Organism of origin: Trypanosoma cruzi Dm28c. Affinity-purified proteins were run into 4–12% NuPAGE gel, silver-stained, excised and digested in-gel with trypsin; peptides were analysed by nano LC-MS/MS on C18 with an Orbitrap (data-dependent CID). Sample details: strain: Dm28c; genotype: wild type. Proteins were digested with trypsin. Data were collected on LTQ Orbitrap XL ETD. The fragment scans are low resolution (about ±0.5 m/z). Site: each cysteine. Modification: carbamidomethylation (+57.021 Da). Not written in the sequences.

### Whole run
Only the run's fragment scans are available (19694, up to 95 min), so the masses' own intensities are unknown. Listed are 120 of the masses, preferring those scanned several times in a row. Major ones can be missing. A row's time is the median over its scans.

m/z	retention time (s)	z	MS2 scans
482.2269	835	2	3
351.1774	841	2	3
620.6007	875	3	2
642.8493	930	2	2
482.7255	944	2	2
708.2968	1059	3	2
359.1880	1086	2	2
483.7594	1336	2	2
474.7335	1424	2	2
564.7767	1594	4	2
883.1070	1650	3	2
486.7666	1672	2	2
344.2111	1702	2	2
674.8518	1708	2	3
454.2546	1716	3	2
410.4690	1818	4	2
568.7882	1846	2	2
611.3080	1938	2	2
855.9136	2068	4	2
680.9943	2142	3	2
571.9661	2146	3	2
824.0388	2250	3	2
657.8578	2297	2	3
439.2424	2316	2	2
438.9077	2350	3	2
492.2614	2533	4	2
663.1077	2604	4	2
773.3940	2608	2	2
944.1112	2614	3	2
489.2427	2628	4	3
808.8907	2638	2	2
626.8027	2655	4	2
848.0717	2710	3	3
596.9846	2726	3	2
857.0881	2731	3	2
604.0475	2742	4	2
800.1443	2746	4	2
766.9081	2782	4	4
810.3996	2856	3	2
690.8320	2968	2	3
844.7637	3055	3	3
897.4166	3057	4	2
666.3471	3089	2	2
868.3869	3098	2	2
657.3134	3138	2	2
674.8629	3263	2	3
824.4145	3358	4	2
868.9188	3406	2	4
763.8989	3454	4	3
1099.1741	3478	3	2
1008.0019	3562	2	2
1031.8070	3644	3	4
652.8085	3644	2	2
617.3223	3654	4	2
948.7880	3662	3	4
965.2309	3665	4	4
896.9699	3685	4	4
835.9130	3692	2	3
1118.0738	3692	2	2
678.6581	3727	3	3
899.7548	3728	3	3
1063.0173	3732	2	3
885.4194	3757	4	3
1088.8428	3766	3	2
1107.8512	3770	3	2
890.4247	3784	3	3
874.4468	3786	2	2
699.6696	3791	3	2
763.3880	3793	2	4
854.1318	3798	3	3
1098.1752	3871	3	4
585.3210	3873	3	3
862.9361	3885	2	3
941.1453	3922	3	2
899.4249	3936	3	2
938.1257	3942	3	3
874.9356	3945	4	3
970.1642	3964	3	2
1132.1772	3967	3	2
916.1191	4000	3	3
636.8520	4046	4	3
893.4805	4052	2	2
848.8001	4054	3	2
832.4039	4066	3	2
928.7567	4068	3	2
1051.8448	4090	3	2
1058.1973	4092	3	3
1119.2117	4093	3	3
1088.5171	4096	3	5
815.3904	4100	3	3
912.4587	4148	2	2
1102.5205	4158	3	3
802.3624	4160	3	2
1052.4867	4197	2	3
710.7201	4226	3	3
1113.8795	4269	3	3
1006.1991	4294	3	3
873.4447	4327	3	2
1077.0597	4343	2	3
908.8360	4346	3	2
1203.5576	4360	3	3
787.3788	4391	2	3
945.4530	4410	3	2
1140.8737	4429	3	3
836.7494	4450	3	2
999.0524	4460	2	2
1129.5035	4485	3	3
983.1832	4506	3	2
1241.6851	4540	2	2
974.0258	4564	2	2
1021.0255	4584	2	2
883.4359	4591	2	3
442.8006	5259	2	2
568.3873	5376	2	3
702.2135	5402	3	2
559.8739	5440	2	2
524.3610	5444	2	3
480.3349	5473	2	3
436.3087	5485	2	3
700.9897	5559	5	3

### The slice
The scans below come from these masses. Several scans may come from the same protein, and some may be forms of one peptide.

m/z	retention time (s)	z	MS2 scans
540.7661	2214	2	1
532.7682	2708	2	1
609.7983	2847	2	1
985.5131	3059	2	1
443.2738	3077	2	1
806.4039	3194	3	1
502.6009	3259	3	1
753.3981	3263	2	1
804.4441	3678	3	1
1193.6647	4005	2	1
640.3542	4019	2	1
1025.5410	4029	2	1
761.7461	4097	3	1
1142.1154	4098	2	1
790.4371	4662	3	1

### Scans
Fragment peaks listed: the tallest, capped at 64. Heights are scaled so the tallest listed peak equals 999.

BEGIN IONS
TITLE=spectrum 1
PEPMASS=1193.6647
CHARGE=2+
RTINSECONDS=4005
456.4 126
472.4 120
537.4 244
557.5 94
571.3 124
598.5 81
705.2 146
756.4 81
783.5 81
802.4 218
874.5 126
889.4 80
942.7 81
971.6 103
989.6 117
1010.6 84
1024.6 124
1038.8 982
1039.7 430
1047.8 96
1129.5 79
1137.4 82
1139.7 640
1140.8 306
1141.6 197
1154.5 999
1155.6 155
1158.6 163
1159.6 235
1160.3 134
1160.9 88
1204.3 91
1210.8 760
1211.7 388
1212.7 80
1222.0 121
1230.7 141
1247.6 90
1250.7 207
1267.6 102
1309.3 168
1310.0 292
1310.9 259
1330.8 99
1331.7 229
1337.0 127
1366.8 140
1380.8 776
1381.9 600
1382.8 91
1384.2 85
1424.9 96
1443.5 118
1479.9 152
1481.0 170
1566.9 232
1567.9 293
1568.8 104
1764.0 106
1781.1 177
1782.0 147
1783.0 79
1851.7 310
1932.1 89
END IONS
Top hit: QYNTVDVSVAVATPTGLITPIVK [99%]
Protein: dihydrolipoyllysine-residue acetyltransferase (TCDM_04768, V5BFP9)
Interpreted peaks: 456.4 y4, 557.5 y5, 783.5 y7, 1038.8 y10, 1139.7 y11, 1210.8 y12, 1380.8 y14, 1479.9 y15, 1566.9 y16, 1781.1 y18, 1129.5 y22^2+, 1247.6 b12, 1764.0 y18-NH3, 802.4 b7-H2O, 889.4 b8-H2O, 989.6 b9-NH3, 1158.6 b11-H2O, 1159.6 b11-NH3, 1230.7 b12-NH3, 1330.8 b13-H2O, 1331.7 b13-NH3, 1039.7 y10 isotope, 1140.8 y11 isotope, 1211.7 y12 isotope, 1381.9 y14 isotope, 1481.0 y15 isotope, 1782.0 y18 isotope

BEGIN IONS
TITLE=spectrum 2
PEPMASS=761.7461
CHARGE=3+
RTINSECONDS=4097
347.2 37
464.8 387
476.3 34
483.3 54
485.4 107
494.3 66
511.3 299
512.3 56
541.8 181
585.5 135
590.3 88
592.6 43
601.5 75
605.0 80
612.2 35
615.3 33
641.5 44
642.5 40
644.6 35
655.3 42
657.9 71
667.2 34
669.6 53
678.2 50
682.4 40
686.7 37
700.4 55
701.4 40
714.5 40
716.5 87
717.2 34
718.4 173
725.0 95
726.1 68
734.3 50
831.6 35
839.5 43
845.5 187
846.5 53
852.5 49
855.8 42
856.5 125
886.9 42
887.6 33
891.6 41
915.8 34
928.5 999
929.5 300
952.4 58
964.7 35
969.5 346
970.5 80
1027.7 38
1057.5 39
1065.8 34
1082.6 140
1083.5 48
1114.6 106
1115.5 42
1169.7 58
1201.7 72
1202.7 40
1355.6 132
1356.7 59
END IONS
Top hit: SPVNIPTFLLSGEPIQNESLK [99%]
Protein: Mitochondrial RNA binding protein (TCDM_08720, V5BBM3)
Interpreted peaks: 347.2 y3, 476.3 y4, 590.3 y5, 718.4 y6, 831.6 y7, 928.5 y8, 464.8 y8^2+, 1057.5 y9, 1114.6 y10, 1201.7 y11, 601.5 y11^2+, 657.9 y12^2+, 714.5 y13^2+, 886.9 y16^2+, 511.3 b5, 856.5 b8, 969.5 b9, 485.4 b9^2+, 1082.6 b10, 541.8 b10^2+, 1169.7 b11, 585.5 b11^2+, 1355.6 b13, 700.4 y6-H2O, 494.3 b5-NH3, 839.5 b8-NH3, 605.0 b12-H2O^2+, 512.3 b5 isotope, 929.5 y8 isotope, 970.5 b9 isotope, 1083.5 b10 isotope, 1115.5 y10 isotope, 1202.7 y11 isotope, 1356.7 b13 isotope

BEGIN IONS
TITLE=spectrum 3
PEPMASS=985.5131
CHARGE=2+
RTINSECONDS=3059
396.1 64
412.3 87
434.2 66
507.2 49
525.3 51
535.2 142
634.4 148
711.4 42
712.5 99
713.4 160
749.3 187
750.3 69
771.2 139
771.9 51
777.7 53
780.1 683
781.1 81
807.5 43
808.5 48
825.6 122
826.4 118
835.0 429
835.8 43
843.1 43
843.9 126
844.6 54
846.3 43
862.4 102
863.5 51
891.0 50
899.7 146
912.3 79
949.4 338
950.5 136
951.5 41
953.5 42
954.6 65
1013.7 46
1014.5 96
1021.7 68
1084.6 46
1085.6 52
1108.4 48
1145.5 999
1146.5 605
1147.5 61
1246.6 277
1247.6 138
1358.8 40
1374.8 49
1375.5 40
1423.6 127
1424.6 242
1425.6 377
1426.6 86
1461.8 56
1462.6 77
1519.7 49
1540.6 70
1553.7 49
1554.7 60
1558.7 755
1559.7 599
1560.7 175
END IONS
Top hit: LAVQPSQTPVSLDVTSGDR [99%]
Protein: Mitochondrial RNA binding protein (TCDM_08720, V5BBM3)
Interpreted peaks: 434.2 y4, 535.2 y5, 634.4 y6, 749.3 y7, 862.4 y8, 949.4 y9, 1145.5 y11, 1246.6 y12, 1374.8 y13, 1461.8 y14, 1558.7 y15, 780.1 y15^2+, 843.9 y16^2+, 412.3 b4, 1540.6 y15-H2O, 835.0 y16-H2O^2+, 807.5 b8-H2O, 808.5 b8-NH3, 1519.7 b15-NH3, 750.3 y7 isotope, 863.5 y8 isotope, 950.5 y9 isotope, 1146.5 y11 isotope, 1247.6 y12 isotope, 1559.7 y15 isotope

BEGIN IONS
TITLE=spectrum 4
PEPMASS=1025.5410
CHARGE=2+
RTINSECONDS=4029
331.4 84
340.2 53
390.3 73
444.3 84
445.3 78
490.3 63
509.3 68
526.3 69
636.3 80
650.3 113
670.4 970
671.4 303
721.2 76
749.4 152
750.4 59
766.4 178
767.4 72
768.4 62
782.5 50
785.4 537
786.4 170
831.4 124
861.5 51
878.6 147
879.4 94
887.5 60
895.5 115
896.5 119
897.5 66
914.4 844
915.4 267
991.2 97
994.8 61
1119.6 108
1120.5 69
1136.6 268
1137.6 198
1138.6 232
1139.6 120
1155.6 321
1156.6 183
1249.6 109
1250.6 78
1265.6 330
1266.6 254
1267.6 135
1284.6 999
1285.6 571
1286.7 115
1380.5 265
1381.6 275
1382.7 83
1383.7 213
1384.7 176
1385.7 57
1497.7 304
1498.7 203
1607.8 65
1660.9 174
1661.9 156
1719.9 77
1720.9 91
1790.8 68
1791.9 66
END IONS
Top hit: YLIYNVEQLEDPELALK [99%]
Protein: Mitochondrial RNA binding protein (TCDM_08720, V5BBM3)
Interpreted peaks: 331.4 y3, 444.3 y4, 670.4 y6, 785.4 y7, 914.4 y8, 1155.6 y10, 1284.6 y11, 1383.7 y12, 1497.7 y13, 1660.9 y14, 831.4 y14^2+, 887.5 y15^2+, 390.3 b3, 766.4 b6, 895.5 b7, 1136.6 b9, 1265.6 b10, 1380.5 b11, 1719.9 b14, 1790.8 b15, 896.5 y8-H2O, 1138.6 y10-NH3, 878.6 y15-H2O^2+, 650.3 b5-NH3, 749.4 b6-NH3, 1119.6 b9-NH3, 671.4 y6 isotope, 750.4 b6-NH3 isotope, 786.4 y7 isotope, 915.4 y8 isotope, 1120.5 b9-NH3 isotope, 1139.6 y10-NH3 isotope, 1156.6 y10 isotope, 1285.6 y11 isotope, 1381.6 b11 isotope, 1384.7 y12 isotope, 1498.7 y13 isotope, 1661.9 y14 isotope, 1720.9 b14 isotope, 1791.9 b15 isotope

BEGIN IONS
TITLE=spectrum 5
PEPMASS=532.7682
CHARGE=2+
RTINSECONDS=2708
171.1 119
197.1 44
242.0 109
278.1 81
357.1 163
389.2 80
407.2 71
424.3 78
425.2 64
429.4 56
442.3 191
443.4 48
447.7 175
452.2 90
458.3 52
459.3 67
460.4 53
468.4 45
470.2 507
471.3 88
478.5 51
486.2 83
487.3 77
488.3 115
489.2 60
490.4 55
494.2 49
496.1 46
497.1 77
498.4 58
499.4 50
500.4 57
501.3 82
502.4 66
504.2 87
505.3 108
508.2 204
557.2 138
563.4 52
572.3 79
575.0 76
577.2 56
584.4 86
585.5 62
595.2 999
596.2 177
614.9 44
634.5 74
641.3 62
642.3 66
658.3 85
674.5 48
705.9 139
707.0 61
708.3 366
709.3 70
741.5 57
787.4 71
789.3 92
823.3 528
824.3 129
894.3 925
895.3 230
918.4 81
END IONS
Top hit: GLADISTEMK [99%]
Protein: dihydrolipoyllysine-residue acetyltransferase (TCDM_04768, V5BFP9)
Interpreted peaks: 278.1 y2, 407.2 y3, 508.2 y4, 595.2 y5, 708.3 y6, 823.3 y7, 894.3 y8, 447.7 y8^2+, 504.2 y9^2+, 171.1 b2, 242.0 b3, 357.1 b4, 470.2 b5, 557.2 b6, 658.3 b7, 787.4 b8, 918.4 b9, 389.2 y3-H2O, 577.2 y5-H2O, 452.2 b5-H2O, 471.3 b5 isotope, 596.2 y5 isotope, 709.3 y6 isotope, 824.3 y7 isotope, 895.3 y8 isotope

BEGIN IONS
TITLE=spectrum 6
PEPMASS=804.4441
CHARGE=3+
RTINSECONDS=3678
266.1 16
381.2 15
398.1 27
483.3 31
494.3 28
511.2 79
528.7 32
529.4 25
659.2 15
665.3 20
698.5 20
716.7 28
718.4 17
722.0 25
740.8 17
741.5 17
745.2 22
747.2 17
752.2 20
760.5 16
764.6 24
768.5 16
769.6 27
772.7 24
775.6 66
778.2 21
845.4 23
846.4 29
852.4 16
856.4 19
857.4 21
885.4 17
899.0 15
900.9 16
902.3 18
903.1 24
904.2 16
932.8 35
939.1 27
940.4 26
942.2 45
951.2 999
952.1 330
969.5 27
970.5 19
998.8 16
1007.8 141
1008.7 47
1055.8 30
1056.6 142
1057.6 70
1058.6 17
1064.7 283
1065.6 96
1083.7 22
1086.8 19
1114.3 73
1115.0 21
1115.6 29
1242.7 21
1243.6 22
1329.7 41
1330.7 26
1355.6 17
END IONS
Relative to scan 2, this peptide measures about 128.09 Da heavier. Recurring here: that scan's b5, b8 and b9. Shifted by that mass, divided by the ion's charge: that scan's y6 to 846.4 (y7 here), y8 to 1056.6 (y9 here), y10 to 1242.7 (y11 here), y11 to 1329.7 (y12 here), y11^2+ to 665.3 (y12^2+ here).
Top hit: SPVNIPTFLLSGEPIQNESLKK [99%]
Protein: Mitochondrial RNA binding protein (TCDM_08720, V5BBM3)
Interpreted peaks: 846.4 y7, 1056.6 y9, 1242.7 y11, 1329.7 y12, 665.3 y12^2+, 722.0 y13^2+, 951.2 y17^2+, 1007.8 y18^2+, 1064.7 y19^2+, 1114.3 y20^2+, 398.1 b4, 511.2 b5, 856.4 b8, 969.5 b9, 494.3 b5-NH3, 483.3 a5, 970.5 b9 isotope, 1057.6 y9 isotope, 1330.7 y12 isotope

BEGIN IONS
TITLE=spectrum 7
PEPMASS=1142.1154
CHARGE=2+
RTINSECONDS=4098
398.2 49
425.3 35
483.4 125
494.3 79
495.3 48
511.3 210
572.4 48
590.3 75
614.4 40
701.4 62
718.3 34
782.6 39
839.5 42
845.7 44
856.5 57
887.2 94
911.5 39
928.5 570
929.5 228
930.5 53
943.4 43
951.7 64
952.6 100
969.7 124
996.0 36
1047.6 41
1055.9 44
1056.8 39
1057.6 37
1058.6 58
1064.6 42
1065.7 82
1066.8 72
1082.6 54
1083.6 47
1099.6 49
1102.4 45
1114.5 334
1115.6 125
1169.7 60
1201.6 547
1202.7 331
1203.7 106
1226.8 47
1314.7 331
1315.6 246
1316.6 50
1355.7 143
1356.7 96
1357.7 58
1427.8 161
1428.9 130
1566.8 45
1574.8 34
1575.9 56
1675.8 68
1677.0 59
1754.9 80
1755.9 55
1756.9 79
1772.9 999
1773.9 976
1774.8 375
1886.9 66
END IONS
Same neutral mass as scan 2, in a different charge state and at about the same time. The peaks in common include scan 2's b10, b11, b13, y6, y8, y10, y11 and y16^2+.
Top hit: SPVNIPTFLLSGEPIQNESLK [99%]
Protein: Mitochondrial RNA binding protein (TCDM_08720, V5BBM3)
Interpreted peaks: 718.3 y6, 928.5 y8, 1114.5 y10, 1201.6 y11, 1314.7 y12, 1427.8 y13, 1574.8 y14, 1772.9 y16, 887.2 y16^2+, 943.4 y17^2+, 398.2 b4, 511.3 b5, 856.5 b8, 969.7 b9, 1082.6 b10, 1169.7 b11, 1226.8 b12, 1355.7 b13, 572.4 y5-H2O, 701.4 y6-NH3, 911.5 y8-NH3, 1754.9 y16-H2O, 494.3 b5-NH3, 839.5 b8-NH3, 951.7 b9-H2O, 952.6 b9-NH3, 1064.6 b10-H2O, 1065.7 b10-NH3, 483.4 a5, 929.5 y8 isotope, 1083.6 b10 isotope, 1115.6 y10 isotope, 1202.7 y11 isotope, 1315.6 y12 isotope, 1356.7 b13 isotope, 1428.9 y13 isotope, 1773.9 y16 isotope

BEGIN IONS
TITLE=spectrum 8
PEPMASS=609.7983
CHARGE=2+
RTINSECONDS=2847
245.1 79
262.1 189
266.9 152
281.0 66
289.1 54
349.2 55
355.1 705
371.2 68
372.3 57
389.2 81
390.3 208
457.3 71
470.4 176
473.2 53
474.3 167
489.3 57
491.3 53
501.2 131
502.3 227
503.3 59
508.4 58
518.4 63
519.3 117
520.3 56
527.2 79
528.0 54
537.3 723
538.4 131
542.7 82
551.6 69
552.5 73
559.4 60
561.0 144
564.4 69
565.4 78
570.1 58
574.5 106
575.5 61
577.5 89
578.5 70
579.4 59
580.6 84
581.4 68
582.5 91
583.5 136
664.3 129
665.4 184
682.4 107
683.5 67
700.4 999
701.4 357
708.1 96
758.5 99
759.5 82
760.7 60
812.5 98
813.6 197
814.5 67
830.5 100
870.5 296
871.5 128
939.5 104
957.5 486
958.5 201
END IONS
Top hit: FNSGLYFTNR [99%]
Protein: Mitochondrial RNA binding protein (TCDM_08720, V5BBM3)
Interpreted peaks: 289.1 y2, 390.3 y3, 537.3 y4, 700.4 y5, 813.6 y6, 870.5 y7, 957.5 y8, 262.1 b2, 349.2 b3, 519.3 b5, 939.5 y8-H2O, 245.1 b2-NH3, 389.2 b4-NH3, 501.2 b5-H2O, 502.3 b5-NH3, 664.3 b6-H2O, 665.4 b6-NH3, 812.5 b7-NH3, 491.3 a5, 682.4 b6 or y5-H2O, 503.3 b5-NH3 isotope, 538.4 y4 isotope, 701.4 y5 isotope, 814.5 y6 isotope, 871.5 y7 isotope, 958.5 y8 isotope

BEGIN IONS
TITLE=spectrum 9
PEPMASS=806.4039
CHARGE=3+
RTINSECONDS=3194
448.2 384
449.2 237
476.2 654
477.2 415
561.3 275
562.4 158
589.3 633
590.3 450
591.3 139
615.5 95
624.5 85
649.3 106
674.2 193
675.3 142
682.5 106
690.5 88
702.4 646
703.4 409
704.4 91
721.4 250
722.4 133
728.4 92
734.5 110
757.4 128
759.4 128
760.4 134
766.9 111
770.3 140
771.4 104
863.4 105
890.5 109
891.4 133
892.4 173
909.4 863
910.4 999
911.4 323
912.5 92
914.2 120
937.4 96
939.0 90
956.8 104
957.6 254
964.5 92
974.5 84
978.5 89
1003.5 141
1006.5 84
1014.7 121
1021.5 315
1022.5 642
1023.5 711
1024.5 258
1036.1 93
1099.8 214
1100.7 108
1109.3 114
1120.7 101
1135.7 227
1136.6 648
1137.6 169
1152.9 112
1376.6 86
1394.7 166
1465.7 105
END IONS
Top hit: ISFNEETGKYQVGTEVEM[+15.9949]VIK [95%]
Protein: dihydrolipoyllysine-residue acetyltransferase (TCDM_04768, V5BFP9)
Interpreted peaks: 734.5 y6, 863.4 y7, 964.5 y8, 1021.5 y9, 1120.7 y10, 770.3 y13^2+, 914.2 y16^2+, 1109.3 y19^2+, 1152.9 y20^2+, 1006.5 b9, 649.3 b11^2+, 892.4 b16^2+, 956.8 b17^2+, 1003.5 y9-H2O, 978.5 y17^2+ or a9

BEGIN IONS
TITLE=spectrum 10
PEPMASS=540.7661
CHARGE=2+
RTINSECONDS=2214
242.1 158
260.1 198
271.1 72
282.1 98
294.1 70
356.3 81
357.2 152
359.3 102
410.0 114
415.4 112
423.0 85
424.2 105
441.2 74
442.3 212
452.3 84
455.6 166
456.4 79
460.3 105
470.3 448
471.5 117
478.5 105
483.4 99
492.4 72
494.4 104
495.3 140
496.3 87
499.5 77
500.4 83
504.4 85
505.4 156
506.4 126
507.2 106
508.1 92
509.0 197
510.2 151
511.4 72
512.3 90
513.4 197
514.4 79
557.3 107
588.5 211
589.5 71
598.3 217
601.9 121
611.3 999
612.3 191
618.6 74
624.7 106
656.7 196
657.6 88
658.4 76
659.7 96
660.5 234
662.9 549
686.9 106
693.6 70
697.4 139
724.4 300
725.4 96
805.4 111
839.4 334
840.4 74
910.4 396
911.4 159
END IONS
Against scan 5, the neutral mass is about 16.00 Da heavier. Recurring here: that scan's b3, b4, b5 and b6. Moved by the same mass: scan 5's y2 to 294.1, y5 to 611.3, y6 to 724.4, y7 to 839.4, y8 to 910.4.
Top hit: GLADISTEM[+15.9949]K [99%]
Protein: dihydrolipoyllysine-residue acetyltransferase (TCDM_04768, V5BFP9)
Interpreted peaks: 294.1 y2, 611.3 y5, 724.4 y6, 839.4 y7, 910.4 y8, 512.3 y9^2+, 242.1 b3, 357.2 b4, 470.3 b5, 557.3 b6, 452.3 b5-H2O, 471.5 b5 isotope, 612.3 y5 isotope, 725.4 y6 isotope, 840.4 y7 isotope, 911.4 y8 isotope

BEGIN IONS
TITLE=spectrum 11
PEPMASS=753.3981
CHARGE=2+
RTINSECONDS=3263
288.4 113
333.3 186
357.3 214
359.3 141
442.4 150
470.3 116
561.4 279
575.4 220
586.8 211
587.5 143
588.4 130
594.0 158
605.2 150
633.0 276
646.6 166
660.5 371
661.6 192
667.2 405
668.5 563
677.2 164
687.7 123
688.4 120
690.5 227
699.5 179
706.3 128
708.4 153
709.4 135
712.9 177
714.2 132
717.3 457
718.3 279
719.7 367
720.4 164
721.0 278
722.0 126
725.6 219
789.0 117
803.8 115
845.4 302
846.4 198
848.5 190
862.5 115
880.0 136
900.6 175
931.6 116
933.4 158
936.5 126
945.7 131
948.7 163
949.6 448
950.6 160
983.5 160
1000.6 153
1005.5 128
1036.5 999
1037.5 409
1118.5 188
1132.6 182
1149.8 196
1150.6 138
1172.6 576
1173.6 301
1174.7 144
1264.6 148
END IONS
Compared with scan 5, the neutral mass is about 441.26 Da heavier. Shared peaks include scan 5's b4 and b5. Moved by the same mass: scan 5's y3 to 848.5 (y7 here), y4 to 949.6 (y8 here), y5 to 1036.5 (y9 here), y6 to 1149.8 (y10 here), y7 to 1264.6 (y11 here).
Top hit: GLADISTEMKELAK [99%]
Protein: dihydrolipoyllysine-residue acetyltransferase (TCDM_04768, V5BFP9)
Interpreted peaks: 588.4 y5, 848.5 y7, 949.6 y8, 1036.5 y9, 1149.8 y10, 575.4 y10^2+, 1264.6 y11, 633.0 y11^2+, 668.5 y12^2+, 357.3 b4, 470.3 b5, 442.4 a5 or y4-H2O, 950.6 y8 isotope, 1037.5 y9 isotope, 1150.6 y10 isotope

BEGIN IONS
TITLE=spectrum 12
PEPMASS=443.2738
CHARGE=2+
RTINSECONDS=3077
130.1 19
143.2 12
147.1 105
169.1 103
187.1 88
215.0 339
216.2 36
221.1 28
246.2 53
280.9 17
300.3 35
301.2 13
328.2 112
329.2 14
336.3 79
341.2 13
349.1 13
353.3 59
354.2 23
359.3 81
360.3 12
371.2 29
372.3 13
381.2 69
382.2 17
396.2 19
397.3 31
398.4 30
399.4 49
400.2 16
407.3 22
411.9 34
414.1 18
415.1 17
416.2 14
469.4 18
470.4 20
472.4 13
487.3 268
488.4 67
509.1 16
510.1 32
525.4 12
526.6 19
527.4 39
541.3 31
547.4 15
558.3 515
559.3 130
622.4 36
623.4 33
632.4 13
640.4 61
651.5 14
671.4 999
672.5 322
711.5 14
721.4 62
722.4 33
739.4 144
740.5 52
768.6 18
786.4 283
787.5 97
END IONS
Top hit: VELQGIVK [90%]
Protein: Putative RAD50 DNA repair protein (C3747_329g9, A0A2V2V5X3)
Interpreted peaks: 147.1 y1, 246.2 y2, 359.3 y3, 786.4 y7, 470.4 b4, 739.4 b7, 399.4 y4-NH3, 622.4 b6-H2O, 721.4 b7-H2O, 360.3 y3 isotope, 400.2 y4-NH3 isotope, 740.5 b7 isotope, 787.5 y7 isotope

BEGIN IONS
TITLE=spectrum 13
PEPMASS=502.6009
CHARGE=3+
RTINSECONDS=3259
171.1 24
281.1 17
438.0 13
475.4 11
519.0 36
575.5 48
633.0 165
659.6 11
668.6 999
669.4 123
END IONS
The same neutral mass as scan 11, in a different charge state and at about the same time. The peaks in common include that scan's y10^2+, y11^2+ and y12^2+.
Top hit: GLADISTEMKELAK [90%]
Protein: dihydrolipoyllysine-residue acetyltransferase (TCDM_04768, V5BFP9)
Interpreted peaks: 519.0 y9^2+, 575.5 y10^2+, 633.0 y11^2+, 668.6 y12^2+, 171.1 b2

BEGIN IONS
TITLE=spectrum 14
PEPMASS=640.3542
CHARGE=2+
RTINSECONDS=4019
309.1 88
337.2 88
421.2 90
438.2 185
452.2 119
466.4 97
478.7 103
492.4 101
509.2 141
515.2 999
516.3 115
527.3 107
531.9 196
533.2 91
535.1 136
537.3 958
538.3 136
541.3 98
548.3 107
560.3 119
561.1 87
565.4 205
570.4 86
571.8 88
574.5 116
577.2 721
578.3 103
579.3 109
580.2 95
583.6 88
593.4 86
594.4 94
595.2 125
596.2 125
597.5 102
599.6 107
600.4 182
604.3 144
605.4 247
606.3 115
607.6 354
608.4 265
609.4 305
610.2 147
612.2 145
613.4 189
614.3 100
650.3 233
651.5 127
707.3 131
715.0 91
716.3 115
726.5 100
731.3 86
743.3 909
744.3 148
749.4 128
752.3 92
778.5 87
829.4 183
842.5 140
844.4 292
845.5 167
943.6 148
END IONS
Top hit: [-17.0265]-QVLNVIDPSGVR [90%]
Protein: Mitochondrial import inner membrane translocase subunit TIM50 (TCDM_05510, V5AYU0)
Interpreted peaks: 515.2 y5, 743.3 y7, 842.5 y8, 478.7 y9^2+, 438.2 b4, 537.3 b5, 650.3 b6, 421.2 b4-NH3, 844.4 b8-H2O, 509.2 a5, 516.3 y5 isotope, 538.3 b5 isotope, 651.5 b6 isotope, 744.3 y7 isotope, 845.5 b8-H2O isotope

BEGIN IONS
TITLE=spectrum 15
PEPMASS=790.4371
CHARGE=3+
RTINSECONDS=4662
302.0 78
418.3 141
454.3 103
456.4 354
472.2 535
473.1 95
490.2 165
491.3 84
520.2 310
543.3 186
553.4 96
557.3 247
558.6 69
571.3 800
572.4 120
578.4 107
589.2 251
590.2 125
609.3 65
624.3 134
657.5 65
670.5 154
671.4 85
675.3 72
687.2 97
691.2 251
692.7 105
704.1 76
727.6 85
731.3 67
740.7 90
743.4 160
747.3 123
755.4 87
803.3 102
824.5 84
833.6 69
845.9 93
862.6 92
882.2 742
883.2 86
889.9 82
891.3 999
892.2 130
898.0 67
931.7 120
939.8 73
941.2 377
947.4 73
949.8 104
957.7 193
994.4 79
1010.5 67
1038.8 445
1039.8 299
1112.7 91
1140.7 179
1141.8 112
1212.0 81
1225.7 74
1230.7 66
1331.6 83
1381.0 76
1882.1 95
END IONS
Against scan 1, this peptide measures about 17.03 Da lighter. Recurring here: that scan's y4, y5, y10 and y14. Moved by the same mass: that scan's b12 to 1230.7.
Top hit: [-17.0265]-QYNTVDVSVAVATPTGLITPIVK [99%]
Protein: dihydrolipoyllysine-residue acetyltransferase (TCDM_04768, V5BFP9)
Interpreted peaks: 456.4 y4, 557.3 y5, 670.5 y6, 1038.8 y10, 520.2 y10^2+, 1381.0 y14, 691.2 y14^2+, 740.7 y15^2+, 833.6 y17^2+, 891.3 y18^2+, 490.2 b4, 589.2 b5, 704.1 b6, 803.3 b7, 1230.7 b12, 1331.6 b13, 957.7 b19^2+, 824.5 y17-H2O^2+, 882.2 y18-H2O^2+, 931.7 y19-H2O^2+, 472.2 b4-H2O, 687.2 b6-NH3, 657.5 b13-H2O^2+, 898.0 b18-H2O^2+, 571.3 b11-H2O^2+ or b5-H2O, 473.1 b4-H2O isotope, 590.2 b5 isotope, 671.4 y6 isotope, 1039.8 y10 isotope

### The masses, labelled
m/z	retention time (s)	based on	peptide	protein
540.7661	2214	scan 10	GLADISTEM[+15.9949]K	dihydrolipoyllysine-residue acetyltransferase (V5BFP9)
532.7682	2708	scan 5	GLADISTEMK	dihydrolipoyllysine-residue acetyltransferase (V5BFP9)
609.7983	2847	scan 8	FNSGLYFTNR	Mitochondrial RNA binding protein (V5BBM3)
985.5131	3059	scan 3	LAVQPSQTPVSLDVTSGDR	Mitochondrial RNA binding protein (V5BBM3)
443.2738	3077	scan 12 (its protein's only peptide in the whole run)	VELQGIVK	Putative RAD50 DNA repair protein (A0A2V2V5X3) (rests on one peptide)
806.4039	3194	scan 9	ISFNEETGKYQVGTEVEM[+15.9949]VIK	dihydrolipoyllysine-residue acetyltransferase (V5BFP9)
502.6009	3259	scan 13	GLADISTEMKELAK	dihydrolipoyllysine-residue acetyltransferase (V5BFP9)
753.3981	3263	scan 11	GLADISTEMKELAK	dihydrolipoyllysine-residue acetyltransferase (V5BFP9)
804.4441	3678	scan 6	SPVNIPTFLLSGEPIQNESLKK	Mitochondrial RNA binding protein (V5BBM3)
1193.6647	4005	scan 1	QYNTVDVSVAVATPTGLITPIVK	dihydrolipoyllysine-residue acetyltransferase (V5BFP9)
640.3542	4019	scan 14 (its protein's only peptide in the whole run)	[-17.0265]-QVLNVIDPSGVR	Mitochondrial import inner membrane translocase subunit TIM50 (V5AYU0) (rests on one peptide)
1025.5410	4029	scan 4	YLIYNVEQLEDPELALK	Mitochondrial RNA binding protein (V5BBM3)
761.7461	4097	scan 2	SPVNIPTFLLSGEPIQNESLK	Mitochondrial RNA binding protein (V5BBM3)
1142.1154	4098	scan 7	SPVNIPTFLLSGEPIQNESLK	Mitochondrial RNA binding protein (V5BBM3)
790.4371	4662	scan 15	[-17.0265]-QYNTVDVSVAVATPTGLITPIVK	dihydrolipoyllysine-residue acetyltransferase (V5BFP9)

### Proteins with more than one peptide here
- Scans 1, 5, 9, 10, 11, 13 and 15: 4 peptides of dihydrolipoyllysine-residue acetyltransferase (TCDM_04768, V5BFP9). These scans cover residues 323-345, 351-364 and 417-437 of its 471 residues.
- Scans 2, 3, 4, 6, 7 and 8: 5 peptides of Mitochondrial RNA binding protein (TCDM_08720, V5BBM3). These scans cover residues 232-241, 248-283 and 288-309 of its 375 residues.